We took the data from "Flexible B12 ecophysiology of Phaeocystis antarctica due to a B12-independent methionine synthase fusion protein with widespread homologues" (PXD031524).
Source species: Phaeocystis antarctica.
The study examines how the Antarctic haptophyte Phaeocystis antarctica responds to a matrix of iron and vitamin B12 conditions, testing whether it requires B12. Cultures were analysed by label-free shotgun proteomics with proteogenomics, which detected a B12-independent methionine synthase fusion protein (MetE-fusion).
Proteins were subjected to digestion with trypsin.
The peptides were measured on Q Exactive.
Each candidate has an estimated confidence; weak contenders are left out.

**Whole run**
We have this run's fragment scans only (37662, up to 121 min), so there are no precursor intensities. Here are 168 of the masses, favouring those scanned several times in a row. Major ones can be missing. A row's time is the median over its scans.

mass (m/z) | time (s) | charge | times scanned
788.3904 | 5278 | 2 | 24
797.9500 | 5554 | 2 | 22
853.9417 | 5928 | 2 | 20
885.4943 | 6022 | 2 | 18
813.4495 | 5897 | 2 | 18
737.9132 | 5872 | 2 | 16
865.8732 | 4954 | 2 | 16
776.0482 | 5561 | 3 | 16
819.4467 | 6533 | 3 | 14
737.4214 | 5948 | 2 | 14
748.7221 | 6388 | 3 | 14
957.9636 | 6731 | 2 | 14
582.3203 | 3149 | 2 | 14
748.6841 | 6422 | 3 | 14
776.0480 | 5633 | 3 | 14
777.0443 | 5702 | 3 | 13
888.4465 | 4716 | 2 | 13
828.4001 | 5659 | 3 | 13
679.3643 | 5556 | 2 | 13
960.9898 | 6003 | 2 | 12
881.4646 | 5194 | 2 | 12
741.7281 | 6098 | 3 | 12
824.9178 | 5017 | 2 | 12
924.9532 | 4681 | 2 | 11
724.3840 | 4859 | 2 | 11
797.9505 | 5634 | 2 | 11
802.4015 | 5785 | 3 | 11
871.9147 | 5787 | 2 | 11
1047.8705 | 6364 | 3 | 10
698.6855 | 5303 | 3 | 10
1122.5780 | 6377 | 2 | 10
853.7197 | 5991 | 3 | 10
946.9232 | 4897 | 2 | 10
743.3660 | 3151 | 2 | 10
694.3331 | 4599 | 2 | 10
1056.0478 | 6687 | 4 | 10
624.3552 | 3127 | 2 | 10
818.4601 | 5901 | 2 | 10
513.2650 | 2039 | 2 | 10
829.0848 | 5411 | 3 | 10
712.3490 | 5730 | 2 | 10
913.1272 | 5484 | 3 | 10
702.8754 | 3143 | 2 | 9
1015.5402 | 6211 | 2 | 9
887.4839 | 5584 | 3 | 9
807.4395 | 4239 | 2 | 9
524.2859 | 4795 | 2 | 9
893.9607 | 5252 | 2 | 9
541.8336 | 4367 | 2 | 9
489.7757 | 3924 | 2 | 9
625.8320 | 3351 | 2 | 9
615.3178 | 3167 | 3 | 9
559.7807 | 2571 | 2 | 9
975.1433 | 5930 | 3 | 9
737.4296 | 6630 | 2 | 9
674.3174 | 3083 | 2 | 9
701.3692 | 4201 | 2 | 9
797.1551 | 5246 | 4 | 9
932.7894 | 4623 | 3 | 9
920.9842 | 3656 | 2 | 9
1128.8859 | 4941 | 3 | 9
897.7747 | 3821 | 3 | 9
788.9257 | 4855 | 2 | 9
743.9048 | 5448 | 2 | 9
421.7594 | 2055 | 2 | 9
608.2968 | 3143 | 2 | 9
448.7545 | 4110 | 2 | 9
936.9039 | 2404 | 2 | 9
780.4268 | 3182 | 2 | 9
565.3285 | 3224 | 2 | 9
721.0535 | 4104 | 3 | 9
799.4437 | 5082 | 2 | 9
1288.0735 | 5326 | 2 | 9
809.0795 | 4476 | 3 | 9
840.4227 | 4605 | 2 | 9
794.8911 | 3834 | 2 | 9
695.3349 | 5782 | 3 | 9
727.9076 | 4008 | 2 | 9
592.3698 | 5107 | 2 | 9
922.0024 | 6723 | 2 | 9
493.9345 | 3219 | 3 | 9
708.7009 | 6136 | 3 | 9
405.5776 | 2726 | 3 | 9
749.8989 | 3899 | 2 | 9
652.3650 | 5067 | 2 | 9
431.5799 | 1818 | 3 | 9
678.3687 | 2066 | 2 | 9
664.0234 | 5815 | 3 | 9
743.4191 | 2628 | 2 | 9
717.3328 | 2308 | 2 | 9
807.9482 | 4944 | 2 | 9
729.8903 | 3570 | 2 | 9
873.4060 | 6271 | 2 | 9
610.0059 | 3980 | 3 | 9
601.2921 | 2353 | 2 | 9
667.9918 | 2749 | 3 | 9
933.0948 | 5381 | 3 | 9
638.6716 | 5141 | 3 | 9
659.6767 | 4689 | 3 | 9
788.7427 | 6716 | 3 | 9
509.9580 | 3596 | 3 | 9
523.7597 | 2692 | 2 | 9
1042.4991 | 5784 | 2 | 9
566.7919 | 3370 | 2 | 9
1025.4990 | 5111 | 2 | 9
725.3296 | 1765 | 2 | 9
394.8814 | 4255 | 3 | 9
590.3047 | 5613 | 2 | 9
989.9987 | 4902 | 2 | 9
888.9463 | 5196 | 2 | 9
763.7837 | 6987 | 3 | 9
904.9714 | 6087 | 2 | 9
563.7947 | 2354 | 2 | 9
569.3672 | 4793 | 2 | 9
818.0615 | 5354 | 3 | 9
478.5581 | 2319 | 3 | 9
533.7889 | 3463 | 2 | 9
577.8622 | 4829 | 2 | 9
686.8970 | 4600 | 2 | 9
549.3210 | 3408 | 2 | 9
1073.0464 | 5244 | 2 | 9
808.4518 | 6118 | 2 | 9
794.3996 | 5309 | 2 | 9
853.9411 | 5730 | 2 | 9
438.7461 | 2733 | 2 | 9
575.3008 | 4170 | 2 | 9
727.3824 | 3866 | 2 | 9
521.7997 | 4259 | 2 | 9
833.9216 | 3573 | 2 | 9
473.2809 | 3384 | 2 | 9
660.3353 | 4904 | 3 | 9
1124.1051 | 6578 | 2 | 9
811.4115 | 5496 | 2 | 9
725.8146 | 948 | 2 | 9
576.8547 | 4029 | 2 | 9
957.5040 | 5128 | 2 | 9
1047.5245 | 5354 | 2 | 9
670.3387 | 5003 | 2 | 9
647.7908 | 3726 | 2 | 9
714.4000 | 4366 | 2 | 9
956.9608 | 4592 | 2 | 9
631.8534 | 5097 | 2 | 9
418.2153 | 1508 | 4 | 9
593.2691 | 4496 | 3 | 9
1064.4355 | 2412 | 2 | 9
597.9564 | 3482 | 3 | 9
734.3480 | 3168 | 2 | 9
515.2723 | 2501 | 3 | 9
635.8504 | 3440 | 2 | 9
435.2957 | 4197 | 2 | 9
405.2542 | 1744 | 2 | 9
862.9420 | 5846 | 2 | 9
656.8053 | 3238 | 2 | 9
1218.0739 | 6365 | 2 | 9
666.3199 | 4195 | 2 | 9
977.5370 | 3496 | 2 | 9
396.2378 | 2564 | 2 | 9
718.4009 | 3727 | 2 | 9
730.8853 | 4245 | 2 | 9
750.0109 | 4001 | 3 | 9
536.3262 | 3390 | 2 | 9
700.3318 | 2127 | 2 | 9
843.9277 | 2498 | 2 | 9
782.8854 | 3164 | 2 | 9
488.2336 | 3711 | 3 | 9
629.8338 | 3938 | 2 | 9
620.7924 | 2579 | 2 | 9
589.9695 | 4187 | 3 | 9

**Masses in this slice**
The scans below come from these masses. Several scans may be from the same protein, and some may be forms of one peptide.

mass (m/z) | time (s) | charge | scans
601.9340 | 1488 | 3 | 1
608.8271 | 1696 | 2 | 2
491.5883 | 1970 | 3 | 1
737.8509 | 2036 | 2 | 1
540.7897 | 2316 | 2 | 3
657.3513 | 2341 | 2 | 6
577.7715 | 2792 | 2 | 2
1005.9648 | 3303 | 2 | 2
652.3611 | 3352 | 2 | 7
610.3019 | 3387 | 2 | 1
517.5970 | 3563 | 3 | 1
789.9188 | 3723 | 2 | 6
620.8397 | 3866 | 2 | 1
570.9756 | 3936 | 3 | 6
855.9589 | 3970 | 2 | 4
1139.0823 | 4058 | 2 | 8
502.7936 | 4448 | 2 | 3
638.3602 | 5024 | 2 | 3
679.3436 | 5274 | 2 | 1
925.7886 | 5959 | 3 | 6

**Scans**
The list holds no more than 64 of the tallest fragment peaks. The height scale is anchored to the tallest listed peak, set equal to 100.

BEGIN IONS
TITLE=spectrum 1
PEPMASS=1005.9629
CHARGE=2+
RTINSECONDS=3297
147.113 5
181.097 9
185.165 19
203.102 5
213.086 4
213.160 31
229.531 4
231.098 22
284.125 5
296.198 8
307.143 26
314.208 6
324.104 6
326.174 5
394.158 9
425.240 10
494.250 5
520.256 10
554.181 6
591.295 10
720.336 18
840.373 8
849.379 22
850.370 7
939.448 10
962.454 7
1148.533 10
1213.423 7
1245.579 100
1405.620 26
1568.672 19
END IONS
Assigned peaks: 147.113 y1; 185.165 a2; 203.102 internal-TE-CO; 213.086 internal-TE-H2O; 213.160 b2; 231.098 internal-TE; 284.125 internal-PGE; 296.198 b3-H2O; 307.143 y2; 314.208 b3; 324.104 internal-YC[Carbamidomethyl]; 394.158 internal-TEY; 425.240 b4-H2O; 520.256 y4; 591.295 y5; 720.336 y6; 849.379 y7; 962.454 y8; 1148.533 y10; 1245.579 y11; 1405.620 y12; 1568.672 y13
Putative peptide: VLTEYC[Carbamidomethyl]PGEIEEANVC[Carbamidomethyl]K
Posterior probability: 99%
Source protein: Coatomer subunit delta (PANT1444_LOCUS1412, A0A7S0HCE8)

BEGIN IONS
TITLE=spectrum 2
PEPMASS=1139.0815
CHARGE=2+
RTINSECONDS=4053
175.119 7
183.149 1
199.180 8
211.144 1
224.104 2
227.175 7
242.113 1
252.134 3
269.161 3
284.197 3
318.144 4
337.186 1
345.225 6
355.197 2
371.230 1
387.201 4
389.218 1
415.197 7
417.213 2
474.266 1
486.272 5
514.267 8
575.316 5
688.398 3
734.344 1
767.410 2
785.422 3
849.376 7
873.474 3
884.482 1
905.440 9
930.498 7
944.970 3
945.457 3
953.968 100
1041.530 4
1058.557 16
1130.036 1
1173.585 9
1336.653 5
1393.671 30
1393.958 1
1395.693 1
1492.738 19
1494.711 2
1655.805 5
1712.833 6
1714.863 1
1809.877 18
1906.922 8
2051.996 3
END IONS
Assigned peaks: 175.119 y1; 199.180 a2; 224.104 internal-GSP-H2O; 227.175 b2; 242.113 internal-GSP; 252.134 internal-PPG; 284.197 b3; 318.144 internal-PGY; 345.225 y3; 355.197 internal-IGSP; 371.230 b4; 415.197 internal-PPGY; 417.213 internal-PGYV; 474.266 y4; 514.267 internal-PPGYV; 575.316 y5; 688.398 y6; 767.410 b8-H2O; 785.422 b8; 873.474 y8; 884.482 b9; 905.440 y17(2+); 930.498 y9; 944.970 y18-H2O(2+); 945.457 y18-NH3(2+); 953.968 y18(2+); 1041.530 y10-NH3; 1058.557 y10; 1173.585 y11; 1336.653 y12; 1393.671 y13; 1492.738 y14; 1655.805 y15; 1712.833 y16; 1809.877 y17; 1906.922 y18
Putative peptide: LIGSPPGYVGYDQGGQLTEAVR
Posterior probability: 99%
Source protein: Clp protease ATP binding subunit (clpC, G9FI96)

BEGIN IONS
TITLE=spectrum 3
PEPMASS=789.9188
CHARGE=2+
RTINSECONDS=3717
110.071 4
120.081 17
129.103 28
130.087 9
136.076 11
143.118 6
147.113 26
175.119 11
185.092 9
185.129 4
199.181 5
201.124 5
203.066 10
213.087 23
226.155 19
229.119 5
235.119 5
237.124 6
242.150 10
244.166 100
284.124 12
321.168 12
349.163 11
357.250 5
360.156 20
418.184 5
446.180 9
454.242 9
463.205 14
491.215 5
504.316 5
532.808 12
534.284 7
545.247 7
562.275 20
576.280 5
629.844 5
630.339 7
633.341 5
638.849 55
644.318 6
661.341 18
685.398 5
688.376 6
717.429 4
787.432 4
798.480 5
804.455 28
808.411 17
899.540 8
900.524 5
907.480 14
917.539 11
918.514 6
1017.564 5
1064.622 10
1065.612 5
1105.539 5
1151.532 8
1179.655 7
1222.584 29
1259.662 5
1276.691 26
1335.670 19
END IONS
Assigned peaks: no ion series assigned
Putative peptide: unknown

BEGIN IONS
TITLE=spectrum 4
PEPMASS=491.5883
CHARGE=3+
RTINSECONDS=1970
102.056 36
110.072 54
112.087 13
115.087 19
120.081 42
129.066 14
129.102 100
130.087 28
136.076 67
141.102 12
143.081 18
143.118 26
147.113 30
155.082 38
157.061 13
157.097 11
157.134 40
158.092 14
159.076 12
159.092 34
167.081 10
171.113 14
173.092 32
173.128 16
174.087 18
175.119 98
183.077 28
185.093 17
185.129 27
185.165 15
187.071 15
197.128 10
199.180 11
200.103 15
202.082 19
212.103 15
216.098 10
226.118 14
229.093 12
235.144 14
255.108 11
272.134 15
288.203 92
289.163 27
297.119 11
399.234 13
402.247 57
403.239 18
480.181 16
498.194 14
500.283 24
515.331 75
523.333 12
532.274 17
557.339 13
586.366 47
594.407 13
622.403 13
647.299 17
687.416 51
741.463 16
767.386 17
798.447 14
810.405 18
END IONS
Assigned peaks: 102.056 a1; 112.087 immonium R-NH3; 158.092 y1-NH3; 173.092 a2; 175.119 y1; 183.077 b2-H2O; 272.134 y2-NH3; 289.163 y2; 297.119 b3-H2O; 399.234 y7-H2O(2+); 402.247 y3; 498.194 b5-H2O; 515.331 y4; 586.366 y5; 687.416 y6; 798.447 y7-NH3
Putative peptide: EANNSAAQTALLNR
Posterior probability: 90%
Source protein: fructose-bisphosphate aldolase (PANT1444_LOCUS10603, A0A7S0EM56)

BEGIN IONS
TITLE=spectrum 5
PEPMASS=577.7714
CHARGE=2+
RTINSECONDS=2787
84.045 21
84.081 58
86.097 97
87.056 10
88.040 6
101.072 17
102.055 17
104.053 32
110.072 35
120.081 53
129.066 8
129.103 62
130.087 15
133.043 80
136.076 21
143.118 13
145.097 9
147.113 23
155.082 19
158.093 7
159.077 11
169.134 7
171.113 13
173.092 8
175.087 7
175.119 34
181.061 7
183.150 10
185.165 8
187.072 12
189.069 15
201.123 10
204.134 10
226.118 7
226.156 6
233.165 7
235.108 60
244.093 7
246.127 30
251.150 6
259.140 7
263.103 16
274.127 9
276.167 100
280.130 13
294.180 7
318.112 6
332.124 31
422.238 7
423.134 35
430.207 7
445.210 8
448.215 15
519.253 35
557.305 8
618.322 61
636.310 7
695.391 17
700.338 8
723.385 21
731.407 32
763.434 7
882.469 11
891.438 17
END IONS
Assigned peaks: 84.045 immonium E-H2O; 84.081 immonium K-NH3; 87.056 immonium N; 101.072 immonium Q; 102.055 immonium E; 104.053 immonium M; 120.081 immonium F; 129.103 y1-H2O; 130.087 y1-NH3; 147.113 y1; 189.069 b2; 294.180 y2; 318.112 b3; 422.238 y3; 723.385 y6
Putative peptide: MGENPGFQFK
Posterior probability: 90%
Source protein: Coatomer subunit delta (PANT1444_LOCUS1412, A0A7S0HCE8)
Further peaks fit a co-eluting peptide: DFC[Carbamidomethyl]IVAGDTR (2+, m/z 577.27): 175.119 y1; 263.103 b2; 276.167 y2; 423.134 b3; 448.215 y4; 519.253 y5; 618.322 y6; 731.407 y7; 891.438 y8

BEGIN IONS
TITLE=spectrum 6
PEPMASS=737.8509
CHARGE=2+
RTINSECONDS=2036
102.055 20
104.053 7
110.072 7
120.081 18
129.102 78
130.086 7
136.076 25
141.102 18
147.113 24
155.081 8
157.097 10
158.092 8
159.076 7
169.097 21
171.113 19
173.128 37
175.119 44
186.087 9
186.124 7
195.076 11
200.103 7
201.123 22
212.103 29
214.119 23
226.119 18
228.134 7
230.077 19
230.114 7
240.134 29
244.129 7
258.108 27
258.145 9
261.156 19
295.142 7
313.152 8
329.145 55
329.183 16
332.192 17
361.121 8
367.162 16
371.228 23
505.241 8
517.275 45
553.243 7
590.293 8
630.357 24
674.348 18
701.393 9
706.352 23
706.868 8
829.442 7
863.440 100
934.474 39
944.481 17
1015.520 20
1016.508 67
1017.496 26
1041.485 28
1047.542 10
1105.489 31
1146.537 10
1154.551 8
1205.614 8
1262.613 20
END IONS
Assigned peaks: 104.053 immonium M; 129.102 y1-H2O; 130.086 y1-NH3; 147.113 y1; 186.124 a2; 214.119 b2; 244.129 y2-NH3; 261.156 y2; 329.145 b3; 332.192 y3; 361.121 internal-NDM; 517.275 y5; 630.357 y6; 701.393 y7; 944.481 y9; 1015.520 y10
Putative peptide: VNDMADQALGQANK
Posterior probability: 99%
Source protein: Phospholipid scramblase (PANT1444_LOCUS12900, A0A7S0ETC3)

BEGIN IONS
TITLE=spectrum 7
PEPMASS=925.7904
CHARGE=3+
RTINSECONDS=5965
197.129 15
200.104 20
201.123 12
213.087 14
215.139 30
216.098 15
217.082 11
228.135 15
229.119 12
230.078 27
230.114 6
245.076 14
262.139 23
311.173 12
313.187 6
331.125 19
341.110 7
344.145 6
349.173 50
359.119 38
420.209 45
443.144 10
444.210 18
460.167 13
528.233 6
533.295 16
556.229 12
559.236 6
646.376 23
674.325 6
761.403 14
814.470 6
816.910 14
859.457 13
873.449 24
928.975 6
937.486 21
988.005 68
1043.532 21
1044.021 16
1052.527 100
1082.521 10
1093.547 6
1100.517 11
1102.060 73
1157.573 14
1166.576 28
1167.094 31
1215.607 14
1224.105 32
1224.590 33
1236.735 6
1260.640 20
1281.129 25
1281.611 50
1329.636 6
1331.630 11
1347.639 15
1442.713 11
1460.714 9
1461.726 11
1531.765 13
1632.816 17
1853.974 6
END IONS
Assigned peaks: 197.129 b2-H2O; 201.123 internal-EV-CO; 215.139 b2; 216.098 internal-TN; 217.082 internal-DE-CO; 229.119 internal-EV; 230.078 internal-ND; 230.114 internal-TQ; 245.076 internal-DE; 262.139 y2; 311.173 b3-H2O; 331.125 internal-TND; 341.110 internal-NDE-H2O; 344.145 internal-DEV; 349.173 y3; 359.119 internal-NDE; 420.209 y4; 444.210 b4; 460.167 internal-TNDE; 533.295 y5; 556.229 b5-NH3; 646.376 y6; 674.325 y12(2+); 761.403 y7; 816.910 y15(2+); 873.449 y16(2+); 928.975 y17-NH3(2+); 937.486 y17(2+); 988.005 y18(2+); 1043.532 y19-H2O(2+); 1044.021 y19-NH3(2+); 1052.527 y19(2+); 1093.547 y20-NH3(2+); 1102.060 y20(2+); 1157.573 y21-H2O(2+); 1166.576 y21(2+); 1224.105 y22(2+); 1281.129 y23(2+); 1329.636 y12-H2O; 1331.630 y24(2+); 1347.639 y12; 1442.713 y13-H2O; 1460.714 y13; 1461.726 y13+i; 1531.765 y14; 1632.816 y15
Putative peptide: LTNDEVETQLTALAERDDDLLASDK
Posterior probability: 99%
Source protein: Proteasome subunit alpha type (PANT1444_LOCUS21007, A0A7S0I597)

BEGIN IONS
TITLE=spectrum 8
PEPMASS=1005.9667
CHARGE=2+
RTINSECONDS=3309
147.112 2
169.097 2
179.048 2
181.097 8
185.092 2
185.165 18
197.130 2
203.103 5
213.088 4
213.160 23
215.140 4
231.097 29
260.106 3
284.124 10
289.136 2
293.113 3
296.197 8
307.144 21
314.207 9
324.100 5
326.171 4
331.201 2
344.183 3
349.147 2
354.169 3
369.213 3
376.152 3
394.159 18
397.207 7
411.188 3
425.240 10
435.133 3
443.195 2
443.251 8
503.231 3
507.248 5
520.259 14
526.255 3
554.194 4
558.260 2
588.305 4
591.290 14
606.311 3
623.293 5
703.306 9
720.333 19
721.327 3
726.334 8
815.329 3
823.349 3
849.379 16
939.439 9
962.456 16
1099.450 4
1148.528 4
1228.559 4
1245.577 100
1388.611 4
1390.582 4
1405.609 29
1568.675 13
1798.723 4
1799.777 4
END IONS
The same precursor as scan 1 and at about the same time. Recurring here: scan 1's y5, y6, y7, y8, y10, y11, y12 and y13.
Assigned peaks: 147.112 y1; 185.165 a2; 197.130 internal-LT-H2O; 203.103 internal-TE-CO; 213.088 internal-TE-H2O; 213.160 b2; 215.140 internal-LT; 231.097 internal-TE; 260.106 internal-VC[Carbamidomethyl]; 284.124 internal-PGE; 293.113 internal-EY; 296.197 b3-H2O; 307.144 y2; 314.207 b3; 324.100 internal-YC[Carbamidomethyl]; 326.171 internal-LTE-H2O; 344.183 internal-LTE; 376.152 internal-TEY-H2O; 394.159 internal-TEY; 397.207 internal-PGEI; 425.240 b4-H2O; 443.251 b4; 503.231 y4-NH3; 507.248 internal-LTEY; 520.259 y4; 554.194 internal-TEYC[Carbamidomethyl]; 588.305 b5-H2O; 591.290 y5; 606.311 b5; 623.293 y11(2+); 703.306 y12(2+); 720.333 y6; 849.379 y7; 962.456 y8; 1148.528 y10; 1228.559 y11-NH3; 1245.577 y11; 1405.609 y12; 1568.675 y13
Putative peptide: VLTEYC[Carbamidomethyl]PGEIEEANVC[Carbamidomethyl]K
Posterior probability: 99%
Source protein: Coatomer subunit delta (PANT1444_LOCUS1412, A0A7S0HCE8)

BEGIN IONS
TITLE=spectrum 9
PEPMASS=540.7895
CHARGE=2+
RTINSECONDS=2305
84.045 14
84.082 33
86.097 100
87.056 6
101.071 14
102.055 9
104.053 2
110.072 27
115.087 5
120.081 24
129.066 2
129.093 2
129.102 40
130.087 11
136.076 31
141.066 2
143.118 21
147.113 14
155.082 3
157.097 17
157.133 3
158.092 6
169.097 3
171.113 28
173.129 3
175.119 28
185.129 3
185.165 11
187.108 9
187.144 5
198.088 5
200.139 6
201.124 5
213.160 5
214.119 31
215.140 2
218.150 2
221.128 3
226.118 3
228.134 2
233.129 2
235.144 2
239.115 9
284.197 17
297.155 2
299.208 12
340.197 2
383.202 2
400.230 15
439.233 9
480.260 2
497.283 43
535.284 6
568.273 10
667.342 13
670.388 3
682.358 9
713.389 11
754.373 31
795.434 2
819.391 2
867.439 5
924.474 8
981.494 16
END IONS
Assigned peaks: 84.045 immonium E-H2O; 86.097 immonium L/I; 102.055 immonium E; 129.102 a2; 136.076 immonium Y; 143.118 internal-GL-CO; 157.097 b2; 158.092 y1-NH3; 169.097 internal-SV-H2O; 171.113 internal-GL; 173.129 internal-LS-CO; 175.119 y1; 187.108 internal-SV; 201.124 internal-LS; 214.119 b3; 228.134 internal-GGL; 439.233 y3; 568.273 y4; 667.342 y5; 754.373 y6; 924.474 y8; 981.494 y9
Putative peptide: VGGLSVETYR
Posterior probability: 99%
Source protein: Coatomer subunit delta (PANT1444_LOCUS1412, A0A7S0HCE8)

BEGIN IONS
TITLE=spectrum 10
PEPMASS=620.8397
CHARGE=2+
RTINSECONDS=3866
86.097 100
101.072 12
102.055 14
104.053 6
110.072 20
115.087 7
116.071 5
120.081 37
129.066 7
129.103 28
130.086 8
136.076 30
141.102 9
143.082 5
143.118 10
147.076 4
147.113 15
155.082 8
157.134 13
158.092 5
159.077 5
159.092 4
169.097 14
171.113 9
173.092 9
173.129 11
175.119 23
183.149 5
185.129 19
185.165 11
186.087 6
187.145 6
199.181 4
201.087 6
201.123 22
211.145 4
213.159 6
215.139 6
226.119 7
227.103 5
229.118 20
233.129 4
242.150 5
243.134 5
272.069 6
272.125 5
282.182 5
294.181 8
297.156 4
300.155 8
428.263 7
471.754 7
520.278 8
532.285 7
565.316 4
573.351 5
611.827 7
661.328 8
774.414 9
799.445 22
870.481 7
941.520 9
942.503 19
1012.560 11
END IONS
Assigned peaks: 86.097 immonium L/I; 102.055 immonium E; 158.092 y1-NH3; 159.092 immonium W; 175.119 y1; 201.123 a2; 229.118 b2; 272.125 internal-EAA; 300.155 b3; 573.351 y4; 611.827 precursor-H2O(2+); 799.445 y6; 870.481 y7; 941.520 y8; 1012.560 y9
Putative peptide: VEAAAPEWLVR
Posterior probability: 99%
Source protein: Thioester reductase (TE) domain-containing protein (PANT1444_LOCUS15022, A0A7S0EYU7)

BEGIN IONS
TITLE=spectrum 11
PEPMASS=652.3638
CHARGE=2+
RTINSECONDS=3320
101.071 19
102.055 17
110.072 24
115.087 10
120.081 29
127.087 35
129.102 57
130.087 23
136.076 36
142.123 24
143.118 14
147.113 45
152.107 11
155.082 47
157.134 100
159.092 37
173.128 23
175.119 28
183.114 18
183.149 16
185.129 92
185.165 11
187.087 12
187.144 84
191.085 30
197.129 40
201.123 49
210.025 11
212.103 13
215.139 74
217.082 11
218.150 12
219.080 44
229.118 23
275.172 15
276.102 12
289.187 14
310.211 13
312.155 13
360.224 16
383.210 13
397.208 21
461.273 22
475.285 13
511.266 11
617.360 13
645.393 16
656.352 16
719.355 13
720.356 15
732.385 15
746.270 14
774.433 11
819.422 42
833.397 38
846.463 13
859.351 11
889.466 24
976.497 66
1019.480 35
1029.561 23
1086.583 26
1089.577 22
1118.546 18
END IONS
Assigned peaks: 102.055 immonium E; 129.102 y1-H2O; 130.087 y1-NH3; 147.113 y1; 187.144 a2; 197.129 b2-H2O; 201.123 y2-NH3; 215.139 b2; 218.150 y2; 289.187 y3; 310.211 b3-H2O; 360.224 y4; 461.273 y5; 645.393 y7; 774.433 y8; 889.466 y9; 976.497 y10; 1089.577 y11
Putative peptide: LTISDEALTAAAK
Posterior probability: 90%
Source protein: Clp protease ATP binding subunit (clpC, G9FI96)

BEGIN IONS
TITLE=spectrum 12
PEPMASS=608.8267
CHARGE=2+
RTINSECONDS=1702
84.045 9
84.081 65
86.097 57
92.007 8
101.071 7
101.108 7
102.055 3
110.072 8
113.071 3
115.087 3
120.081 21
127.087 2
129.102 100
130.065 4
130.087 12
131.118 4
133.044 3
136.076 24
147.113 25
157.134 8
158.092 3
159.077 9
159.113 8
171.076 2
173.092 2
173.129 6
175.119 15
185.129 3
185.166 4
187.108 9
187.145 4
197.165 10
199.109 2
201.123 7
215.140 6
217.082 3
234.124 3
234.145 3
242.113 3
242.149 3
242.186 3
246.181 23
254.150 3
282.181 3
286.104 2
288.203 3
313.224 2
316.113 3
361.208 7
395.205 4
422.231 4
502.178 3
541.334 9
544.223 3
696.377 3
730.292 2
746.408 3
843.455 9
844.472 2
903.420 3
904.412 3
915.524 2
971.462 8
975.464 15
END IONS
Assigned peaks: no ion series assigned
Putative peptide: none found

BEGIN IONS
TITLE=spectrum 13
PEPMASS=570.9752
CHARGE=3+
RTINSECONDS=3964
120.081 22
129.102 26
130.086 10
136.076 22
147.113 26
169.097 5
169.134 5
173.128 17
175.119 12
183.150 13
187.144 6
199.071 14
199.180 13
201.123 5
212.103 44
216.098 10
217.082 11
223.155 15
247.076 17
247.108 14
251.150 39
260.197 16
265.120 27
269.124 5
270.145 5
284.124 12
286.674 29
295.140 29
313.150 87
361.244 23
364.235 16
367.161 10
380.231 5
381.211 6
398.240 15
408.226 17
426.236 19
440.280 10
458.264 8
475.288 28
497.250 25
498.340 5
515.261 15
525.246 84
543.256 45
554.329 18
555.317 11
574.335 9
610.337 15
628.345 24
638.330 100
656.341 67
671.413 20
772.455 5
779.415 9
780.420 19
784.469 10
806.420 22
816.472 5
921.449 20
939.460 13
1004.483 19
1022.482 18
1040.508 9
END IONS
Assigned peaks: 129.102 y1-H2O; 130.086 y1-NH3; 136.076 immonium Y; 147.113 y1; 169.097 internal-PA; 173.128 internal-TV-CO; 199.071 internal-DT-H2O; 201.123 internal-TV; 212.103 internal-PN; 216.098 internal-NT; 217.082 internal-DT; 223.155 internal-LH-CO; 251.150 internal-LH; 260.197 y2; 265.120 a2; 284.124 internal-PAD; 286.674 y5(2+); 295.140 internal-PNT-H2O; 313.150 internal-PNT; 361.244 y3; 364.235 internal-LHL; 426.236 internal-PNTL; 458.264 y4-NH3; 475.288 y4; 515.261 a4; 525.246 b4-H2O; 543.256 b4; 554.329 y5-H2O; 555.317 y5-NH3; 628.345 a5; 638.330 b5-H2O; 656.341 b5; 671.413 y6; 772.455 y7; 806.420 b7-H2O; 921.449 b8-H2O; 939.460 b8; 1022.482 b9-H2O; 1040.508 b9
Putative peptide: EYLHLPADTVPNTLK
Posterior probability: 99%
Source protein: Plectin/eS10 N-terminal domain-containing protein (PANT1444_LOCUS13792, A0A7S0HMZ6)

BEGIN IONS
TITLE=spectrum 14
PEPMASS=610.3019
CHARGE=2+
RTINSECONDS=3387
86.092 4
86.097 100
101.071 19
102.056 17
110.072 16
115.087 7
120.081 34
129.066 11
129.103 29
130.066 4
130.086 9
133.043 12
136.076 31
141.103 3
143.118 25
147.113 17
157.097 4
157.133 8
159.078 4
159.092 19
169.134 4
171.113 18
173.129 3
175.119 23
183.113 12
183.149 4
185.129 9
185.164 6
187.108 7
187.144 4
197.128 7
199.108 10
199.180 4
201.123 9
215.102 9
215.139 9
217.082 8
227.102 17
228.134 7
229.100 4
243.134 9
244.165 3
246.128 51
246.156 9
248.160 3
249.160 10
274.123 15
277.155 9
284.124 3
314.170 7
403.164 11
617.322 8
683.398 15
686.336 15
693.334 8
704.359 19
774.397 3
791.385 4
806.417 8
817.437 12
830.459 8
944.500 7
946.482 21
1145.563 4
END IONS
Assigned peaks: 86.097 immonium L/I; 102.056 immonium E; 133.043 a1; 175.119 y1; 246.128 a2; 246.156 y2; 274.123 b2; 403.164 b3; 617.322 y5; 686.336 y6-H2O; 704.359 y6; 817.437 y7; 946.482 y8
Putative peptide: C[Carbamidomethyl]LELSLEEAR
Posterior probability: 99%
Source protein: Clp protease ATP binding subunit (clpC, G9FI96)

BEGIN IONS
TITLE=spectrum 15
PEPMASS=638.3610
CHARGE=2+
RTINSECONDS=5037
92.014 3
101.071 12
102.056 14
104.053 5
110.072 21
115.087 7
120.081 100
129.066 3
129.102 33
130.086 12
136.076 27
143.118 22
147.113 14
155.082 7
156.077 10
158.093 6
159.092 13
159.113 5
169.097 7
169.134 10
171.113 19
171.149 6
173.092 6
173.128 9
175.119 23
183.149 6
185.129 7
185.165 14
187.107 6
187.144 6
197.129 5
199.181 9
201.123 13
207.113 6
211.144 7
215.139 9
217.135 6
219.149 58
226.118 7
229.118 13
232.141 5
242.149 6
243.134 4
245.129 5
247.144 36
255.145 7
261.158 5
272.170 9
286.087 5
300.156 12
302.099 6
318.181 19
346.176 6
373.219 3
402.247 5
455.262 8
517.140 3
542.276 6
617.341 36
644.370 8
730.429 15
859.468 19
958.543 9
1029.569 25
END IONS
Assigned peaks: 102.056 immonium E; 120.081 immonium F; 143.118 internal-VA-CO; 158.093 y1-NH3; 171.113 internal-VA; 175.119 y1; 183.149 internal-IP-CO; 201.123 internal-VE-CO; 211.144 internal-IP; 215.139 internal-EI-CO; 217.135 internal-PF-CO; 219.149 a2; 229.118 internal-VE; 243.134 internal-EI; 245.129 internal-PF; 247.144 b2; 255.145 y2-NH3; 272.170 y2; 300.156 internal-AVE; 318.181 b3; 346.176 internal-PFT; 373.219 y3; 617.341 y5; 730.429 y6; 859.468 y7; 958.543 y8; 1029.569 y9
Putative peptide: FVAVEIPFTPR
Posterior probability: 99%
Source protein: Clp protease ATP binding subunit (clpC, G9FI96)

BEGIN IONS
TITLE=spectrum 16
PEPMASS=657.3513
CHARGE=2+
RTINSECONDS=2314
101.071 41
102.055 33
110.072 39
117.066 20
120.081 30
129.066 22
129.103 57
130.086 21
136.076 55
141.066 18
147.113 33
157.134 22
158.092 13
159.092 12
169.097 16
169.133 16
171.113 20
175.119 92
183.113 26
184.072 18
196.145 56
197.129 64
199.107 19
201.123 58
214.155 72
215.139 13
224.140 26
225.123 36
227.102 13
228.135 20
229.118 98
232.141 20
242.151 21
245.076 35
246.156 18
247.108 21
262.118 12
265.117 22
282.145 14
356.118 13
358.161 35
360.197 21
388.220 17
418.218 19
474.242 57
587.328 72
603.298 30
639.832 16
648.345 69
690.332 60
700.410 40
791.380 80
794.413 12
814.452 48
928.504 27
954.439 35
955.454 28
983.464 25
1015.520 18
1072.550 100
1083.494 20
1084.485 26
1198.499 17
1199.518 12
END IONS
Assigned peaks: 101.071 a1; 158.092 y1-NH3; 175.119 y1; 214.155 a2; 224.140 b2-H2O; 225.123 b2-NH3; 242.151 b2; 246.156 y2; 282.145 b3-NH3; 360.197 y3; 474.242 y4; 587.328 y5; 648.345 precursor-H2O(2+); 700.410 y6; 814.452 y7; 928.504 y8; 1015.520 y9; 1072.550 y10
Putative peptide: QLGSNNLLNNAR
Posterior probability: 99%
Source protein: Small ribosomal subunit protein uS5c (rps5, G9FI76)

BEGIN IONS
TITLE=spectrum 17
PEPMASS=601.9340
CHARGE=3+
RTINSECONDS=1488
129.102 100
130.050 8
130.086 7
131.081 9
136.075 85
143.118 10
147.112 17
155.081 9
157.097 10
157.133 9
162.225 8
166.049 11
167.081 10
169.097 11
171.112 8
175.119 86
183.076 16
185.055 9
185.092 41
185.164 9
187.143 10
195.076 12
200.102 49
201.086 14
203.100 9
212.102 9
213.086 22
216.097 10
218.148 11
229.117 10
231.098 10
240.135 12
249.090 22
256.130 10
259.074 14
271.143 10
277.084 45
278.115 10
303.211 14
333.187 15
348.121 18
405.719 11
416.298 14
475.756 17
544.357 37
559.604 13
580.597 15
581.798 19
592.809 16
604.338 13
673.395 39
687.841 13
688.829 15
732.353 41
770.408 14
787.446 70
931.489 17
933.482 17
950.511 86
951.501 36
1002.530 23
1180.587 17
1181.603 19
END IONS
Assigned peaks: 136.075 immonium Y; 175.119 y1; 183.076 internal-EA-H2O; 201.086 internal-EA; 213.086 b2-CH4SO; 231.098 internal-TE; 249.090 a2; 259.074 b2-H2O; 277.084 b2; 278.115 internal-YN; 303.211 y2; 348.121 b3; 416.298 y3; 475.756 y7(2+); 544.357 y4; 580.597 precursor-CH4SO(3+); 581.798 y9-H2O(2+); 673.395 y5; 770.408 y6-NH3; 787.446 y6; 933.482 y7-NH3; 950.511 y7; 1180.587 y9
Putative peptide: M[Oxidation]EAEM[Oxidation]TEYNEQLKR
Posterior probability: 99%
Source protein: Helicase-associated domain-containing protein (PANT1444_LOCUS8778, A0A7S0EHD0)

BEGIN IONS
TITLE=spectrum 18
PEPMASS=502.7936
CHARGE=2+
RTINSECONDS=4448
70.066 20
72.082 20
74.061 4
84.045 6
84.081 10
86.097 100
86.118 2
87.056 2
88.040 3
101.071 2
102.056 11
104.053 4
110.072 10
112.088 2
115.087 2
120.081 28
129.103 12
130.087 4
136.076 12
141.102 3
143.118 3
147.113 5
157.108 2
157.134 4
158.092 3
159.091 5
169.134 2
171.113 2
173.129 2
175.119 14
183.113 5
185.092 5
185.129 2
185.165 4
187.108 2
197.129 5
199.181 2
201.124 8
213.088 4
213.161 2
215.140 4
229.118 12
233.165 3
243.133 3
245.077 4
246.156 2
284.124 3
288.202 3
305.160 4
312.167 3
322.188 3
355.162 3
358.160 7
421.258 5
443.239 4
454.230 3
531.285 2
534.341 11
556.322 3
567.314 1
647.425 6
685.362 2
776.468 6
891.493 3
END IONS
Assigned peaks: 72.082 immonium V; 84.045 immonium E-H2O; 86.097 immonium L/I; 88.040 immonium D; 102.056 immonium E; 112.088 immonium R-NH3; 120.081 immonium F; 157.108 y1-H2O; 158.092 y1-NH3; 175.119 y1; 185.165 internal-IV-CO; 201.124 a2; 213.161 internal-IV; 215.140 internal-EI-CO; 229.118 b2; 243.133 internal-EI; 245.077 internal-DE; 305.160 y2-NH3; 322.188 y2; 358.160 b3; 421.258 y3; 534.341 y4; 647.425 y5; 776.468 y6; 891.493 y7
Putative peptide: LDEIIVFR
Posterior probability: 99%
Source protein: Clp protease ATP binding subunit (clpC, G9FI96)

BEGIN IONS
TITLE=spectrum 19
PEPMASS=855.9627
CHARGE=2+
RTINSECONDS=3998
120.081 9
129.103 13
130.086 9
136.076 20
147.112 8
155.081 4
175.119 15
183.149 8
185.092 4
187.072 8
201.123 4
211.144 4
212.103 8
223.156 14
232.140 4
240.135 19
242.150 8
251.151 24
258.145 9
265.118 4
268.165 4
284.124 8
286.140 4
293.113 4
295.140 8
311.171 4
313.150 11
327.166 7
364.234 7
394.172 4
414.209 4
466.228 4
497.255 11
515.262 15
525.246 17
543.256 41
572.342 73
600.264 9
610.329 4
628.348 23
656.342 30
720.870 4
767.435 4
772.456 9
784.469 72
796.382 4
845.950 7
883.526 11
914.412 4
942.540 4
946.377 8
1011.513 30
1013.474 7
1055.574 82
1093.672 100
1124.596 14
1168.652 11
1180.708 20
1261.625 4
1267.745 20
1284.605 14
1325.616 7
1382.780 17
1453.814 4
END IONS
Same neutral mass as scan 13, at another charge. Shared peaks include scan 13's b4, b5, y1 and y7.
Assigned peaks: 129.103 y1-H2O; 130.086 y1-NH3; 136.076 immonium Y; 147.112 y1; 265.118 a2; 284.124 internal-PAD; 293.113 b2; 295.140 internal-PNT-H2O; 311.171 internal-VPN; 313.150 internal-PNT; 364.234 internal-LHL; 515.262 a4; 525.246 b4-H2O; 543.256 b4; 572.342 y5; 628.348 a5; 656.342 b5; 772.456 y7; 1055.574 y10; 1168.652 y11
Putative peptide: EYLHLPADTVPNTLK
Posterior probability: 90%
Source protein: Plectin/eS10 N-terminal domain-containing protein (PANT1444_LOCUS13792, A0A7S0HMZ6)
Further peaks fit a co-eluting peptide: GTVADSSPIVPISAQLR (2+, m/z 855.97): 175.119 y1; 258.145 b3; 784.469 y7; 1093.672 y10; 1180.708 y11; 1267.745 y12

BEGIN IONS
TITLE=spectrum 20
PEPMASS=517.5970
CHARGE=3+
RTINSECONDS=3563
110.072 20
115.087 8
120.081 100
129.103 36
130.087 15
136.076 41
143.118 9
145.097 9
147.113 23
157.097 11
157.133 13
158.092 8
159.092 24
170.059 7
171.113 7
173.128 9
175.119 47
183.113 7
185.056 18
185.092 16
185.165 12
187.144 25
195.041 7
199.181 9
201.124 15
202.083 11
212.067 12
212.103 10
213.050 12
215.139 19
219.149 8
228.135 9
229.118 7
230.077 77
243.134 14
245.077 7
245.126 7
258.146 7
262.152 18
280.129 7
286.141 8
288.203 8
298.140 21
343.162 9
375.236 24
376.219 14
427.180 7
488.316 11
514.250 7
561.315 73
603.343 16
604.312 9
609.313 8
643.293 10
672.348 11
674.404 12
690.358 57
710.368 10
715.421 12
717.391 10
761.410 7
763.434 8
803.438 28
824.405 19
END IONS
Assigned peaks: 120.081 immonium F; 129.103 y1-H2O; 130.087 y1-NH3; 147.113 y1; 157.097 a2; 185.092 b2; 258.146 a3; 286.141 b3; 376.219 y3; 514.250 b5; 603.343 y5; 643.293 b6; 761.410 y7
Putative peptide: SPTLDEFGTNLTQK
Posterior probability: 99%
Source protein: Clp protease ATP binding subunit (clpC, G9FI96)

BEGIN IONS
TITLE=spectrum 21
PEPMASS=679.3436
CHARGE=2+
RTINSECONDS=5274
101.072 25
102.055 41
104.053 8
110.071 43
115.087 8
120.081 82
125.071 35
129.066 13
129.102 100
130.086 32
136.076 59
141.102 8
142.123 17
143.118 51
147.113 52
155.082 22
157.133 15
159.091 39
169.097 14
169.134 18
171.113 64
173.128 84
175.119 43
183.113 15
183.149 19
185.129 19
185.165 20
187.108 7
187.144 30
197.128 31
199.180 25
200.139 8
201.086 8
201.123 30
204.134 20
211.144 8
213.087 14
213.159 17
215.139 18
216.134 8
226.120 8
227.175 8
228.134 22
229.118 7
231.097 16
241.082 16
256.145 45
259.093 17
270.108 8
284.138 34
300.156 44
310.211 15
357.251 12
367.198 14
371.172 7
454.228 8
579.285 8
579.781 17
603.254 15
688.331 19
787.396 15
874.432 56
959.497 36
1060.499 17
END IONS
Assigned peaks: 120.081 immonium F; 129.102 y1-H2O; 130.086 y1-NH3; 136.076 immonium Y; 147.113 y1; 159.091 immonium W; 173.128 a2; 183.113 b2-H2O; 187.108 y2-NH3; 201.123 b2; 204.134 y2; 367.198 y3; 371.172 internal-PWS; 454.228 y4; 579.285 y10(2+); 688.331 y6; 787.396 y7; 874.432 y8
Putative peptide: SLPWSVSFSYGK
Posterior probability: 99%
Source protein: fructose-bisphosphate aldolase (PANT1444_LOCUS10603, A0A7S0EM56)

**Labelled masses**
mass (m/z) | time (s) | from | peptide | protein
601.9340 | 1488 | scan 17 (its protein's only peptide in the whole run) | M[Oxidation]EAEM[Oxidation]TEYNEQLKR | Helicase-associated domain-containing protein (A0A7S0EHD0) (rests on one peptide)
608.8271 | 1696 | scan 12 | unknown | -
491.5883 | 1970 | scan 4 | EANNSAAQTALLNR | fructose-bisphosphate aldolase (A0A7S0EM56)
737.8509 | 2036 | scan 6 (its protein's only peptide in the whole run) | VNDMADQALGQANK | Phospholipid scramblase (A0A7S0ETC3) (rests on one peptide)
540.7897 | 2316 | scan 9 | VGGLSVETYR | Coatomer subunit delta (A0A7S0HCE8)
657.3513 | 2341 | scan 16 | QLGSNNLLNNAR | rps5
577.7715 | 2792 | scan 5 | MGENPGFQFK | Coatomer subunit delta (A0A7S0HCE8)
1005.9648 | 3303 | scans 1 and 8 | VLTEYC[Carbamidomethyl]PGEIEEANVC[Carbamidomethyl]K | Coatomer subunit delta (A0A7S0HCE8)
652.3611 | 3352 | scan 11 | LTISDEALTAAAK | clpC
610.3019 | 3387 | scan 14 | C[Carbamidomethyl]LELSLEEAR | clpC
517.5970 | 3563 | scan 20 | SPTLDEFGTNLTQK | clpC
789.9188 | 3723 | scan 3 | unknown | -
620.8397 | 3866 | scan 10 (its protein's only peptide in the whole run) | VEAAAPEWLVR | Thioester reductase (TE) domain-containing protein (A0A7S0EYU7) (rests on one peptide)
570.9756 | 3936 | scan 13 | EYLHLPADTVPNTLK | Plectin/eS10 N-terminal domain-containing protein (A0A7S0HMZ6)
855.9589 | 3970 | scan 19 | EYLHLPADTVPNTLK | Plectin/eS10 N-terminal domain-containing protein (A0A7S0HMZ6)
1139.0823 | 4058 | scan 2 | LIGSPPGYVGYDQGGQLTEAVR | clpC
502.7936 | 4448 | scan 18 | LDEIIVFR | clpC
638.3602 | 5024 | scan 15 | FVAVEIPFTPR | clpC
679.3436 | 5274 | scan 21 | SLPWSVSFSYGK | fructose-bisphosphate aldolase (A0A7S0EM56)
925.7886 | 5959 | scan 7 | LTNDEVETQLTALAERDDDLLASDK | Proteasome subunit alpha type (A0A7S0I597)

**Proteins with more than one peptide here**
- Scans 1, 5, 8 and 9: 3 peptides of Coatomer subunit delta (PANT1444_LOCUS1412, A0A7S0HCE8). These scans cover residues 89-105, 336-345 and 517-526 of its 528 residues.
- Scans 2, 11, 14, 15, 18 and 20: 6 peptides of Clp protease ATP binding subunit (clpC, G9FI96). These scans cover residues 73-83, 87-96, 159-172, 363-375, 592-613 and 714-721 of its 830 residues.
- Scans 4 and 21: 2 peptides of fructose-bisphosphate aldolase (PANT1444_LOCUS10603, A0A7S0EM56). These scans cover residues 321-332 and 346-359 of its 392 residues.